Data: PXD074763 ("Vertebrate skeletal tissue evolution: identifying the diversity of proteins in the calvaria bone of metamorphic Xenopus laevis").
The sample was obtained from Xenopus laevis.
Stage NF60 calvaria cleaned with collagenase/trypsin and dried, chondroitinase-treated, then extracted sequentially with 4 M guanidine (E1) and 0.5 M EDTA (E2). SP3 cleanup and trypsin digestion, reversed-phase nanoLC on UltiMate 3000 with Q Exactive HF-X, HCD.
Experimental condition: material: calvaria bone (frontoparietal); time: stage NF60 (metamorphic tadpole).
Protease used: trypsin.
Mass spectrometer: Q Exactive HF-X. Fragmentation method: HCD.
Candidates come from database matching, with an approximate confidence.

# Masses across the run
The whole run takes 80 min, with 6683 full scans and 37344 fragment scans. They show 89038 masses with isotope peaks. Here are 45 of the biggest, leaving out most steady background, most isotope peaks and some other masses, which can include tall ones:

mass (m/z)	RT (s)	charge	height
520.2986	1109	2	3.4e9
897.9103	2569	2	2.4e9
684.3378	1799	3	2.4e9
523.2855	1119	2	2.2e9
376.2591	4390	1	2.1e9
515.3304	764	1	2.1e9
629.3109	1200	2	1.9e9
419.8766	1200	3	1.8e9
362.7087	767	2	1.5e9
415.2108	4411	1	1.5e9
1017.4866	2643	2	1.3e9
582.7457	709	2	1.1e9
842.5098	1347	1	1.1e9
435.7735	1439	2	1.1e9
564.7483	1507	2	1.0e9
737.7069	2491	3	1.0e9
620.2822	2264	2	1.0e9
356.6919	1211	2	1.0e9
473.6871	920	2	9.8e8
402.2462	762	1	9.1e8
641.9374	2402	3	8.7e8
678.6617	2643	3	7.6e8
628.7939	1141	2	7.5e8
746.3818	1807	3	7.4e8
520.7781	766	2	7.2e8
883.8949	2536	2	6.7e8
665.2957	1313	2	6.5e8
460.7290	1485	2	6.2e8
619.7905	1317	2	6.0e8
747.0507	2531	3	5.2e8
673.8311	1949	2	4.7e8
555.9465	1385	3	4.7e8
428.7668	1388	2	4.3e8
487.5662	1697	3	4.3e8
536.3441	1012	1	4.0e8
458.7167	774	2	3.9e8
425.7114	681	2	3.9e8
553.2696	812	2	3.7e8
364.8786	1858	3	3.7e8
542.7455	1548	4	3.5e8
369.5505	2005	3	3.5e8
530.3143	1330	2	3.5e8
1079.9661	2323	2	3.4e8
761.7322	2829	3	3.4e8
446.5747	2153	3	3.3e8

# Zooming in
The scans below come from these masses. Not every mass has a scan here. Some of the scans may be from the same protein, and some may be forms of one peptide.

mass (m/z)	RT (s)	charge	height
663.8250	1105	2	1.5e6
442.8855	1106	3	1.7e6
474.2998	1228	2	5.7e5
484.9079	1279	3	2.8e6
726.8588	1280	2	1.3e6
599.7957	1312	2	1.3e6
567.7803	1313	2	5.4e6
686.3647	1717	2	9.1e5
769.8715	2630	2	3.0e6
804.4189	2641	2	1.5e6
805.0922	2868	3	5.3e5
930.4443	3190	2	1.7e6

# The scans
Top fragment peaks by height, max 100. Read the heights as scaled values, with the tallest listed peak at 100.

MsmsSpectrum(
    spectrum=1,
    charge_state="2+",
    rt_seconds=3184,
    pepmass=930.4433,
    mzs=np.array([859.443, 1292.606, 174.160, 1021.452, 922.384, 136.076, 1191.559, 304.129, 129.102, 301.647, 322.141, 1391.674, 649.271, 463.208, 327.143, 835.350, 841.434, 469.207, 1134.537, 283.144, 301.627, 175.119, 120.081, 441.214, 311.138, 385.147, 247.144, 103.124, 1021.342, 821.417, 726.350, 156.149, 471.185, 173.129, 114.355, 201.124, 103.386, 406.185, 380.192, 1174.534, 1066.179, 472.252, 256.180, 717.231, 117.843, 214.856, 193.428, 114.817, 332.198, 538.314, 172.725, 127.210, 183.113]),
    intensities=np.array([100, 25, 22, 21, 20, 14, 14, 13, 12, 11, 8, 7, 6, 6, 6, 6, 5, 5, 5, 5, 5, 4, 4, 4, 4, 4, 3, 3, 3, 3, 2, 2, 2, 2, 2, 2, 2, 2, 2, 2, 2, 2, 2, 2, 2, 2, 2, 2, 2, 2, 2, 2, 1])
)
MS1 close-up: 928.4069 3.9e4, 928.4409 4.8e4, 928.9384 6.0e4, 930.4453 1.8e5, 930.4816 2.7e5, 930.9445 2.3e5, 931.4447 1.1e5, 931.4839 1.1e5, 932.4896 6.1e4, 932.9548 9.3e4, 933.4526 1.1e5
Peptide call: GTYFVTGIVSWGEGC[Carbamidomethyl]AR, firm, 99%
Protein: coagulation factor Xa (f10.L, Q6PAG2)
Peak assignments: 120.081 [imm. F], 136.076 [imm. Y], 173.129 [VT-CO internal], 175.119 [y1], 183.113 [VT-H2O internal], 201.124 [VT internal], 247.144 [FV internal], 283.144 [YF-CO internal], 304.129 [b3-H2O], 311.138 [YF internal], 322.141 [b3], 406.185 [y3], 441.214 [a4], 463.208 [y4], 469.207 [b4], 649.271 [y6], 726.350 [b7], 821.417 [b8-H2O], 835.350 [y7], 922.384 [y8], 1021.452 [y9], 1134.537 [y10], 1174.534 [y11-NH3], 1191.559 [y11], 1292.606 [y12], 1391.674 [y13]

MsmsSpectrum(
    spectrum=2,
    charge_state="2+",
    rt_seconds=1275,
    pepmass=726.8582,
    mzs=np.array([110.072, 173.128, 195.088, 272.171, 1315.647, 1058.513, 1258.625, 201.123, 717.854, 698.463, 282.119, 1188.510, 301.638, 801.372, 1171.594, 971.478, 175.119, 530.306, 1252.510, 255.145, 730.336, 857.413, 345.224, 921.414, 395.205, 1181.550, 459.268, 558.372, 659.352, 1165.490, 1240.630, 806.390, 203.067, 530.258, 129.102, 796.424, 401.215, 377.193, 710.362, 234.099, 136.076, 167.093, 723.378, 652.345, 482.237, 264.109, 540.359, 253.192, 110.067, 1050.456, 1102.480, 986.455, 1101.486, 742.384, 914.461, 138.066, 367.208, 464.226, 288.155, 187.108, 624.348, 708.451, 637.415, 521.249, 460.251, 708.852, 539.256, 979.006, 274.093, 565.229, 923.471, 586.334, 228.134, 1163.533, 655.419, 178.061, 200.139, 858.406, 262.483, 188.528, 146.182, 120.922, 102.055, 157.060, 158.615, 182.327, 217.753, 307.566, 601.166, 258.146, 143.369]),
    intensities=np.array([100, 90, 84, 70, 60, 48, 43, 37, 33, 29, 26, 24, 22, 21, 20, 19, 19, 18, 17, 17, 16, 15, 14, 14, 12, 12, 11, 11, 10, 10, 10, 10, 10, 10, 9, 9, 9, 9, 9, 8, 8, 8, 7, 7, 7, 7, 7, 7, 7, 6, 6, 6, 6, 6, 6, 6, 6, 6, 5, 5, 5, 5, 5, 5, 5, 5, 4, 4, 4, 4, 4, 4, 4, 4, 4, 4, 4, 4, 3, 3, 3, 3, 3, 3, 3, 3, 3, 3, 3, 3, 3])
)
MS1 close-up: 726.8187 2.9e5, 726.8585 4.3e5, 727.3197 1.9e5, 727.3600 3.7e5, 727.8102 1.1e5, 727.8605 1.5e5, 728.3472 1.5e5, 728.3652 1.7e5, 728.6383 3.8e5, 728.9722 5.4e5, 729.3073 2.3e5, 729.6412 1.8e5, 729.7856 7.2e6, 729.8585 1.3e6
Peptide call: HGSLSGLAAEEEPR, firm, 99%
Protein: Sister chromatid cohesion protein PDS5 homolog B-A-like isoform X1 (XB22065621.L, A0A8J0VN95)
Peak assignments: 102.055 [imm. E], 110.072 [imm. H], 167.093 [a2], 173.128 [SL-CO internal], 175.119 [y1], 195.088 [b2], 201.123 [SL internal], 255.145 [y2-NH3], 258.146 [GSL internal], 264.109 [b3-H2O], 272.171 [y2], 282.119 [b3], 288.155 [SLS internal], 367.208 [a4], 377.193 [b4-H2O], 395.205 [b4], 401.215 [y3], 464.226 [b5-H2O], 482.237 [b5], 521.249 [b6-H2O], 530.258 [y4], 539.256 [b6], 624.348 [a7], 652.345 [b7], 717.854 [parent-H2O²⁺], 723.378 [b8], 730.336 [y6], 801.372 [y7], 914.461 [y8], 971.478 [y9], 1058.513 [y10], 1163.533 [b12-H2O], 1171.594 [y11], 1181.550 [b12], 1240.630 [y12-H2O], 1258.625 [y12], 1315.647 [y13]

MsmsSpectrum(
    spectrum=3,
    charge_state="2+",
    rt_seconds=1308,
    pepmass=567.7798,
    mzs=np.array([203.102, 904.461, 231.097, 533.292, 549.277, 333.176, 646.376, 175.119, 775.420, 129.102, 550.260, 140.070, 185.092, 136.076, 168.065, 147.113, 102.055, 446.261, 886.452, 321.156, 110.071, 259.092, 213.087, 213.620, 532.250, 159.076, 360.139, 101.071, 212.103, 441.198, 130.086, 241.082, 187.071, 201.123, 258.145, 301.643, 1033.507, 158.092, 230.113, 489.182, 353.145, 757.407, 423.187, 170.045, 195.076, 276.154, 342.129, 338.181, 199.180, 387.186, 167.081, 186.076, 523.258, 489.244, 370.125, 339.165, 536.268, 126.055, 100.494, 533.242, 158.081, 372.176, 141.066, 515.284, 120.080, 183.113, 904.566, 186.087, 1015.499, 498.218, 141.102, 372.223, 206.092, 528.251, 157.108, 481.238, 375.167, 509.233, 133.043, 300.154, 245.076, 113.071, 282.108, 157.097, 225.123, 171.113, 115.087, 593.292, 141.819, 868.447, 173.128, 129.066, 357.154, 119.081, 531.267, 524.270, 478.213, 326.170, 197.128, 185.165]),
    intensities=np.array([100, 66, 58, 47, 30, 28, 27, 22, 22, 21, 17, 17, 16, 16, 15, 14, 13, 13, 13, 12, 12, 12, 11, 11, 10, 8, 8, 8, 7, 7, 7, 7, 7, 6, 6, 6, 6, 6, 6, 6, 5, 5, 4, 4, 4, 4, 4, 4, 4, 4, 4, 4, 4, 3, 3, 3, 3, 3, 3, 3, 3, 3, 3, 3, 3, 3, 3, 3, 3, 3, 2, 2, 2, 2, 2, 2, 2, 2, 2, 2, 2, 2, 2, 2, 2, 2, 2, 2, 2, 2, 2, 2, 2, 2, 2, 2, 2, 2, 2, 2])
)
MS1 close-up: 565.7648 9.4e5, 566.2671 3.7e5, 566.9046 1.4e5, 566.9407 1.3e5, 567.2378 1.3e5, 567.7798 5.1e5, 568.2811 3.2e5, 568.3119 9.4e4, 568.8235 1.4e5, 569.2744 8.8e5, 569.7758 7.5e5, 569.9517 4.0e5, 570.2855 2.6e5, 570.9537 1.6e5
Peptide call: TEEEISLGEK, firm, 99%
Protein: Fibrinogen like 2 L homeolog precursor (fgl2.L, Q5U565)
Peak assignments: 102.055 [imm. E], 129.102 [y1-H2O], 130.086 [y1-NH3], 147.113 [y1], 159.076 [GE-CO internal], 171.113 [LG internal], 173.128 [IS-CO internal], 183.113 [IS-H2O internal], 187.071 [GE internal], 201.123 [IS internal], 203.102 [a2], 213.087 [b2-H2O], 231.097 [b2], 241.082 [EE-H2O internal], 258.145 [y2-H2O], 259.092 [EE internal], 276.154 [y2], 300.154 [LGE internal], 333.176 [y3], 342.129 [b3-H2O], 360.139 [b3], 372.176 [EEI internal], 387.186 [SLGE internal], 446.261 [y4], 489.182 [b4], 515.284 [y5-H2O], 533.292 [y5], 646.376 [y6], 757.407 [y7-H2O], 775.420 [y7], 886.452 [y8-H2O], 904.461 [y8], 1015.499 [y9-H2O], 1033.507 [y9]

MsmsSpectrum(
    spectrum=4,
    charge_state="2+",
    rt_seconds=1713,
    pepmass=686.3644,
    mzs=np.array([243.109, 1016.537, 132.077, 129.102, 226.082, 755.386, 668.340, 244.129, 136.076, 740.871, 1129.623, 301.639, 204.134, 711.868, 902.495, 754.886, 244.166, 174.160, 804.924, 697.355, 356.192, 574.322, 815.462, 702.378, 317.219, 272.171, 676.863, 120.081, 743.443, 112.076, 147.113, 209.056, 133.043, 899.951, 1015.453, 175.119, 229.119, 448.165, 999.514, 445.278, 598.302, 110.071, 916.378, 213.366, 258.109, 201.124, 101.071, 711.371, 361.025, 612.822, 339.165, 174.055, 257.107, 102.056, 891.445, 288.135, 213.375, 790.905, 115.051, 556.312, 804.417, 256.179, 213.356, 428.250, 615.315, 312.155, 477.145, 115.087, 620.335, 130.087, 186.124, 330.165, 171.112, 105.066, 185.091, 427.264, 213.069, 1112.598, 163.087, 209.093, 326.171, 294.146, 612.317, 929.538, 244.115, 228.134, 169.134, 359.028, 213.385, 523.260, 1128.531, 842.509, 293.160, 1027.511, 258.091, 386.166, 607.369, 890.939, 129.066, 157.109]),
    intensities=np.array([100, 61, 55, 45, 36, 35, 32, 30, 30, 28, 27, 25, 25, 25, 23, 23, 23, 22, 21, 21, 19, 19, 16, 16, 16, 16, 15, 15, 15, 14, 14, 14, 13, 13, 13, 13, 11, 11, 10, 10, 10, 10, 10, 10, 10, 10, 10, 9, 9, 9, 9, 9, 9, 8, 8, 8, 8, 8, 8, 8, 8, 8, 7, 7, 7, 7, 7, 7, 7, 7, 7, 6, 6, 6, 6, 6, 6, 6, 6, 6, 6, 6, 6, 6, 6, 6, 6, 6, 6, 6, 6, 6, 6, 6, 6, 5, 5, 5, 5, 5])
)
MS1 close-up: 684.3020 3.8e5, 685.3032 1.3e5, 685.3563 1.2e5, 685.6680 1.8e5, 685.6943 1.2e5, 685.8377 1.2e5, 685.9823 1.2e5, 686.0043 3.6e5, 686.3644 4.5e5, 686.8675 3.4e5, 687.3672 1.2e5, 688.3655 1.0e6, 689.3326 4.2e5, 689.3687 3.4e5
Peptide call: NQINSLQEQLGK, firm, 99%
Protein: Fibrinogen like 2 L homeolog precursor (fgl2.L, Q5U565)
Peak assignments: 101.071 [imm. Q], 102.056 [imm. E], 129.102 [y1-H2O], 130.087 [y1-NH3], 147.113 [y1], 186.124 [y2-H2O], 204.134 [y2], 226.082 [b2-NH3], 243.109 [b2], 317.219 [y3], 339.165 [b3-NH3], 356.192 [b3], 386.166 [QEQ internal], 427.264 [y4-H2O], 428.250 [y4-NH3], 445.278 [y4], 556.312 [y5-H2O], 574.322 [y5], 620.335 [y11-H2O²⁺], 702.378 [y6], 815.462 [y7], 902.495 [y8], 999.514 [y9-NH3], 1016.537 [y9], 1112.598 [y10-NH3], 1129.623 [y10]

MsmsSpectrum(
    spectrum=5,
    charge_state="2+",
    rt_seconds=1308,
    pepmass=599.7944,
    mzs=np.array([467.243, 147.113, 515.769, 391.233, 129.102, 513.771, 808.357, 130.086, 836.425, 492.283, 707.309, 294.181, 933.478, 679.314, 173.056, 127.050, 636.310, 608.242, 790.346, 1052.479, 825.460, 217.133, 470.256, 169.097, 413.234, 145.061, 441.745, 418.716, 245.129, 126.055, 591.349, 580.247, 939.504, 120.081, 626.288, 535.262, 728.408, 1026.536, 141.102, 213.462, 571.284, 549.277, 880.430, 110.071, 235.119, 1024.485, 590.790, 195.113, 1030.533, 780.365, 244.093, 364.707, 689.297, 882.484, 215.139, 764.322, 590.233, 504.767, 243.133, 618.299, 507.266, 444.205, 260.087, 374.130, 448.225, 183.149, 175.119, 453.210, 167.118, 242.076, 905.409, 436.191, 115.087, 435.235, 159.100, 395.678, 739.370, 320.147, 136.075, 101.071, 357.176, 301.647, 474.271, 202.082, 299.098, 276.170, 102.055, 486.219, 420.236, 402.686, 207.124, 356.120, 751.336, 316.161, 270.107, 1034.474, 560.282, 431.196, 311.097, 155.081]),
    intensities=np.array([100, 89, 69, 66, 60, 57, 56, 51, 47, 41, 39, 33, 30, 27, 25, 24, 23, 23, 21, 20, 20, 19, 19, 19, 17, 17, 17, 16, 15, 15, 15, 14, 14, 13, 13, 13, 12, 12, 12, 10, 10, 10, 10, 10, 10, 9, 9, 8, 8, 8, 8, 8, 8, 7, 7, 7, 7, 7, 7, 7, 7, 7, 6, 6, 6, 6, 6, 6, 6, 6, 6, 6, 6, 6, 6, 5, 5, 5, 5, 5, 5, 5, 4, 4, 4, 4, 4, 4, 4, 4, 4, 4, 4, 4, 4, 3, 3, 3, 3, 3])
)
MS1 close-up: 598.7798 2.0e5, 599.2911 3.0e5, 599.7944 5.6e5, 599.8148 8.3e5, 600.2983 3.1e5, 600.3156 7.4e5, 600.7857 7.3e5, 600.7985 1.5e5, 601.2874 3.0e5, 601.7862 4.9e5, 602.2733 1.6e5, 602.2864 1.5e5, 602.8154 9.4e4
Peptide call: GDSGGPHVTPFK, firm, 99%
Protein: coagulation factor Xa (f10.L, Q6PAG2)
Peak assignments: 110.071 [imm. H], 120.081 [imm. F], 129.102 [y1-H2O], 130.086 [y1-NH3], 145.061 [a2], 147.113 [y1], 155.081 [GP internal], 173.056 [b2], 202.082 [SGG internal], 207.124 [PH-CO internal], 217.133 [PF-CO internal], 235.119 [PH internal], 242.076 [b3-H2O], 245.129 [PF internal], 260.087 [b3], 276.170 [y2-H2O], 294.181 [y2], 299.098 [b4-H2O], 356.120 [b5-H2O], 364.707 [y6²⁺], 374.130 [b5], 391.233 [y3], 395.678 [b9-H2O²⁺], 413.234 [y7²⁺], 435.235 [PHVT internal], 441.745 [y8²⁺], 444.205 [b10-H2O²⁺], 453.210 [b10²⁺], 470.256 [y9²⁺], 474.271 [y4-H2O], 492.283 [y4], 504.767 [y10-H2O²⁺], 513.771 [y10²⁺], 571.284 [y11²⁺], 580.247 [a7], 590.233 [b7-H2O], 590.790 [parent-H2O²⁺], 591.349 [y5], 608.242 [b7], 679.314 [a8], 689.297 [b8-H2O], 707.309 [b8], 728.408 [y6], 780.365 [a9], 790.346 [b9-H2O], 808.357 [b9], 825.460 [y7], 882.484 [y8], 905.409 [b10], 939.504 [y9], 1024.485 [a11], 1026.536 [y10], 1034.474 [b11-H2O], 1052.479 [b11]

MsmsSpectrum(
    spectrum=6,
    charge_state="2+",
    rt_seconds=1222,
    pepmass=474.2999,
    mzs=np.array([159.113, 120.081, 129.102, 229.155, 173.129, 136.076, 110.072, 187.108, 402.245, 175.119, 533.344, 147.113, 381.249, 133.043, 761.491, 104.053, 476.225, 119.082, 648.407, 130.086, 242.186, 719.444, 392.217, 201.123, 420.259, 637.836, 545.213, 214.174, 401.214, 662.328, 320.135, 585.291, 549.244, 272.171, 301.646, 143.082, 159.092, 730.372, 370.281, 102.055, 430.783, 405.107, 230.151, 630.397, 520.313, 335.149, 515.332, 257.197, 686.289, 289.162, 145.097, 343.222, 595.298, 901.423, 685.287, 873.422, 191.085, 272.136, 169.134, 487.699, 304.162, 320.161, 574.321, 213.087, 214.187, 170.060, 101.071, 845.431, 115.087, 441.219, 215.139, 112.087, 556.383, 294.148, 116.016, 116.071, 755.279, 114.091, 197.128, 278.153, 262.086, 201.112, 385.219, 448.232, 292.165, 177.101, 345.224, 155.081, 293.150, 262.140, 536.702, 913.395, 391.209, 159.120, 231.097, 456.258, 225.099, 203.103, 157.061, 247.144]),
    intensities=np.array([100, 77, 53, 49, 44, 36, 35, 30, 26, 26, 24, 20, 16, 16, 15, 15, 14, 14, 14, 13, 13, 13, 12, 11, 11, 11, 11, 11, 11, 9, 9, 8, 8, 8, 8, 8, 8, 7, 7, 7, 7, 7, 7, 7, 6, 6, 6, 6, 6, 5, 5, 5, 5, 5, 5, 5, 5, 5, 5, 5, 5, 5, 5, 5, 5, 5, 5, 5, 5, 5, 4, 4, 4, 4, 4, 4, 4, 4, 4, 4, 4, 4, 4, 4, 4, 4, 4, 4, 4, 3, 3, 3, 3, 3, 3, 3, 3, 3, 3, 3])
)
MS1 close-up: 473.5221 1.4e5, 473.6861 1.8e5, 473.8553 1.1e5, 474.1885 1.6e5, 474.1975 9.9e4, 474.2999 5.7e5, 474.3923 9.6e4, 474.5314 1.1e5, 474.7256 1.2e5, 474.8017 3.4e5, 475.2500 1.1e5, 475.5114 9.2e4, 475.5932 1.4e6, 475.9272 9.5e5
Peptide call: SVLKKYPL, firm, 99%
Protein: coagulation factor Xa (f10.L, Q6PAG2)
Peak assignments: 114.091 [y1-H2O], 136.076 [imm. Y], 159.113 [a2], 187.108 [b2], 229.155 [y2], 370.281 [LKK internal], 381.249 [y6²⁺], 392.217 [y3], 420.259 [KKY internal], 430.783 [y7²⁺], 520.313 [y4], 533.344 [LKKY internal], 556.383 [b5], 648.407 [y5], 719.444 [b6], 761.491 [y6]

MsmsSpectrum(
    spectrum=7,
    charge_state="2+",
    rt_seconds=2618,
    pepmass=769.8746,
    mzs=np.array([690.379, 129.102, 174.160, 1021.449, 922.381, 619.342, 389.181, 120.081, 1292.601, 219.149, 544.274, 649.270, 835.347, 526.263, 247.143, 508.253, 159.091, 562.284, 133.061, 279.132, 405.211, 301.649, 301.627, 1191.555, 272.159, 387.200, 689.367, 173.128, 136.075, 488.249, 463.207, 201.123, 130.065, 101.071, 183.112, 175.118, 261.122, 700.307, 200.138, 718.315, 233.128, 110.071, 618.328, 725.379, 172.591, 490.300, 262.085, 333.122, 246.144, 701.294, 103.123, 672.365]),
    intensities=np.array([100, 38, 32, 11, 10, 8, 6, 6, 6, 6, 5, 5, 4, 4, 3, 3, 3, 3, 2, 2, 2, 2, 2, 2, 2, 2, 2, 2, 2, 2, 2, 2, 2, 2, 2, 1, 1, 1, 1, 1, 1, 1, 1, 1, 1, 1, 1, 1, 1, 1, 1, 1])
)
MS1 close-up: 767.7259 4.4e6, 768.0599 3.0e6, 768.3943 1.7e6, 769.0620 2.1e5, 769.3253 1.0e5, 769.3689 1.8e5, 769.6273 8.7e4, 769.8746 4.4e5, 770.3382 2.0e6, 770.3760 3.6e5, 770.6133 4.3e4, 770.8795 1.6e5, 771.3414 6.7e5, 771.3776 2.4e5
Compared with scan 1, this peptide measures about 321.14 Da lighter. Recurring here: that scan's y1, y4, y6, y7, y8, y9, y11 and y12. Shifted by that mass: that scan's b7 to 405.211 (b4 here).
Peptide call: FVTGIVSWGEGC[Carbamidomethyl]AR, firm, 99%
Protein: coagulation factor Xa (f10.L, Q6PAG2)
Peak assignments: 120.081 [imm. F], 159.091 [imm. W], 175.118 [y1], 219.149 [a2], 247.143 [b2], 272.159 [TGI internal], 387.200 [b4-H2O], 405.211 [b4], 463.207 [y4], 649.270 [y6], 835.347 [y7], 922.381 [y8], 1021.449 [y9], 1191.555 [y11], 1292.601 [y12]

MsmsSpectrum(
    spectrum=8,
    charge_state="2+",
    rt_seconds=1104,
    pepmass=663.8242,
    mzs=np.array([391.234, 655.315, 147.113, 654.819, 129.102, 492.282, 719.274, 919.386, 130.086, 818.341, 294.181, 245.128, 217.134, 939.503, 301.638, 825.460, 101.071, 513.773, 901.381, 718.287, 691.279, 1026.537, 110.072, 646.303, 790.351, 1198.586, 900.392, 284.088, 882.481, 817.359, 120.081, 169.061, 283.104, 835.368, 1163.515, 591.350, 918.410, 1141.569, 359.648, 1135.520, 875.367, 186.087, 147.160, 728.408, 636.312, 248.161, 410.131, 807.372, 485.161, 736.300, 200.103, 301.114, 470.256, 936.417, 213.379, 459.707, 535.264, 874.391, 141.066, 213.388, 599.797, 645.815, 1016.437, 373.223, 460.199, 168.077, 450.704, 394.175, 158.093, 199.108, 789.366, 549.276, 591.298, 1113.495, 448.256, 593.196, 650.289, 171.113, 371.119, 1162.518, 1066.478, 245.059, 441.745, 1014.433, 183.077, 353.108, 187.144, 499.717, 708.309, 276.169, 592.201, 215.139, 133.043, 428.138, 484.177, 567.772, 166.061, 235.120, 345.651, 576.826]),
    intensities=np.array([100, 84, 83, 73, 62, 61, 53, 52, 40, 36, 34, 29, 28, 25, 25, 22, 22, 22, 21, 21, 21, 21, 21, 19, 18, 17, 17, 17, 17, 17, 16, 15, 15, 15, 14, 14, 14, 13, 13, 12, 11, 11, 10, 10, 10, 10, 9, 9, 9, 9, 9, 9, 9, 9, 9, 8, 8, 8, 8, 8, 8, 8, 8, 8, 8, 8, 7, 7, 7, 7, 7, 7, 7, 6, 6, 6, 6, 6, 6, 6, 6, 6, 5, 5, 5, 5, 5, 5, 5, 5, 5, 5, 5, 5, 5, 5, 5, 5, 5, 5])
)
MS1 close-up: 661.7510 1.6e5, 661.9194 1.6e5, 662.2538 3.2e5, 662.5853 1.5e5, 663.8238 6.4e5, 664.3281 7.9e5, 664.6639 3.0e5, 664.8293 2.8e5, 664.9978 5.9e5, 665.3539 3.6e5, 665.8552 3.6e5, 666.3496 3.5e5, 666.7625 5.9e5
Against scan 5, the neutral mass is about 128.06 Da heavier. Shared peaks include scan 5's y6, y7, y8, y8²⁺, y9, y9²⁺, y10 and y10²⁺. Moved by the same mass: scan 5's b2 to 301.114 (b3 here), b7 to 736.300 (b8 here), b8 to 835.368 (b9 here), b9 to 936.417 (b10 here).
Peptide call: QGDSGGPHVTPFK, firm, 99%
Protein: coagulation factor Xa (f10.L, Q6PAG2)
Peak assignments: 101.071 [a1], 110.072 [imm. H], 120.081 [imm. F], 129.102 [y1-H2O], 130.086 [y1-NH3], 147.113 [y1], 158.093 [a2], 168.077 [b2-H2O], 169.061 [b2-NH3], 171.113 [TP-CO internal], 186.087 [b2], 199.108 [TP internal], 217.134 [PF-CO internal], 235.120 [PH internal], 245.128 [PF internal], 276.169 [y2-H2O], 283.104 [b3-H2O], 284.088 [b3-NH3], 294.181 [y2], 301.114 [b3], 359.648 [b8-H2O²⁺], 371.119 [b4-NH3], 373.223 [y3-H2O], 391.234 [y3], 428.138 [b5-NH3], 441.745 [y8²⁺], 459.707 [b10-H2O²⁺], 460.199 [b10-NH3²⁺], 470.256 [y9²⁺], 484.177 [b6-H2O], 485.161 [b6-NH3], 492.282 [y4], 513.773 [y10²⁺], 591.350 [y5], 599.797 [y12²⁺], 654.819 [parent-H2O²⁺], 655.315 [parent-NH3²⁺], 708.309 [a8], 718.287 [b8-H2O], 719.274 [b8-NH3], 728.408 [y6], 736.300 [b8], 807.372 [a9], 817.359 [b9-H2O], 818.341 [b9-NH3], 825.460 [y7], 835.368 [b9], 882.481 [y8], 918.410 [b10-H2O], 919.386 [b10-NH3], 936.417 [b10], 939.503 [y9], 1016.437 [b11-NH3], 1026.537 [y10], 1141.569 [y11], 1162.518 [b12-H2O], 1163.515 [b12-NH3], 1198.586 [y12]

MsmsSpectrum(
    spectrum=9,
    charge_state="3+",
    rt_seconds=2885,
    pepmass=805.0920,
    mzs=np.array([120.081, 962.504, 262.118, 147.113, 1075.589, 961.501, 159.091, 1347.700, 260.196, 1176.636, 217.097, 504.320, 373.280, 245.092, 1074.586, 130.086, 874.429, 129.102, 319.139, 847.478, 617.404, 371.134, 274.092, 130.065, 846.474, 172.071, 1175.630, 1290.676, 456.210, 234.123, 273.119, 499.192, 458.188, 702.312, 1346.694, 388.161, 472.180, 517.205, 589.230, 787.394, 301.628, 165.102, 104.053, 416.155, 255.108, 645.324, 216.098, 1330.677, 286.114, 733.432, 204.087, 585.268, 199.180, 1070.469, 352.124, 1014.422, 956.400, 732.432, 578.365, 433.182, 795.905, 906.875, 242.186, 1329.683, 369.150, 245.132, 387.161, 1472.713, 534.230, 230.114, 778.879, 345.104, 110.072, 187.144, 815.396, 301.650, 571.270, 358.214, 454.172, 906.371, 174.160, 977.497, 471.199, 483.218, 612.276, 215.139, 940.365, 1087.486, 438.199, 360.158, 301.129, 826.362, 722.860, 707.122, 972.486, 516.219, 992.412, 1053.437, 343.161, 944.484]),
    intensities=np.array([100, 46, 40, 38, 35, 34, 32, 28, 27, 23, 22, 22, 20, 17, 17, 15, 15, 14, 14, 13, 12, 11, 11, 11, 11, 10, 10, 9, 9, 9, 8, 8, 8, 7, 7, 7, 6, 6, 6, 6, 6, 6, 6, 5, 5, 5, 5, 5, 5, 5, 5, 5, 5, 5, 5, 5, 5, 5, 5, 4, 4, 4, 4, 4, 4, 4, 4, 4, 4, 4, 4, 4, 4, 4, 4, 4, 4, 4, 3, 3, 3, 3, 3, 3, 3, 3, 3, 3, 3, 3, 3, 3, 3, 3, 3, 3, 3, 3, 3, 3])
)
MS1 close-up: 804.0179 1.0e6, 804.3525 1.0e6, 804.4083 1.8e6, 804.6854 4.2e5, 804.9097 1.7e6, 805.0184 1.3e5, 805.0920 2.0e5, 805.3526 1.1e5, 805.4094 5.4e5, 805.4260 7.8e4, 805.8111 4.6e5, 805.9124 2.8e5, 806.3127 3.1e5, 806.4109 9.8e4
Peptide call: VIRHPN[Deamidated]YNSRTIDNDIMLIK, tentative, 45%; else VIRHPNYN[Deamidated]SRTIDNDIMLIK, tentative, 40%
Protein: Trypsin (LOC733345, Q3KQ12)
Peak assignments, assuming the first: 104.053 [imm. M], 110.072 [imm. H], 129.102 [y1-H2O], 130.086 [y1-NH3], 147.113 [y1], 187.144 [y3²⁺], 242.186 [y2-H2O], 260.196 [y2], 343.161 [IDN internal], 345.104 [DND internal], 358.214 [IML internal], 360.158 [DIM internal], 373.280 [y3], 458.188 [IDND internal], 504.320 [y4], 617.404 [y5], 732.432 [y6], 846.474 [y7], 961.501 [y8], 977.497 [b8-H2O], 1074.586 [y9], 1175.630 [y10]

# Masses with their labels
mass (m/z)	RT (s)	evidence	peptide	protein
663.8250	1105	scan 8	QGDSGGPHVTPFK	f10.L
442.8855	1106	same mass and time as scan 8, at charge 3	QGDSGGPHVTPFK	f10.L
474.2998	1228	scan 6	SVLKKYPL	f10.L
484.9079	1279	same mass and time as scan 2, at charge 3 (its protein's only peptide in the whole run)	HGSLSGLAAEEEPR	Sister chromatid cohesion protein PDS5 homolog B-A-like isoform X1 (A0A8J0VN95) (rests on one peptide)
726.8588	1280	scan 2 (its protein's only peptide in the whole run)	HGSLSGLAAEEEPR	Sister chromatid cohesion protein PDS5 homolog B-A-like isoform X1 (A0A8J0VN95) (rests on one peptide)
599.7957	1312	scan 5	GDSGGPHVTPFK	f10.L
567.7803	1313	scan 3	TEEEISLGEK	fgl2.L
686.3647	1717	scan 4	NQINSLQEQLGK	fgl2.L
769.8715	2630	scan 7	FVTGIVSWGEGC[Carbamidomethyl]AR	f10.L
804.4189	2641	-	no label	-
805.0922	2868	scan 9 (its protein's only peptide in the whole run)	VIRHPN[Deamidated]YNSRTIDNDIMLIK (uncertain)	Trypsin (Q3KQ12) (rests on one peptide)
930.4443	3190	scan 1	GTYFVTGIVSWGEGC[Carbamidomethyl]AR	f10.L

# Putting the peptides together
- Scans 1, 5, 6, 7 and 8: 5 peptides of coagulation factor Xa (f10.L, Q6PAG2). These scans cover residues 407-436 and 455-462 of its 462 residues.
- Scans 3 and 4: 2 peptides of Fibrinogen like 2 L homeolog precursor (fgl2.L, Q5U565). These scans cover residues 20-29 and 141-152 of its 429 residues.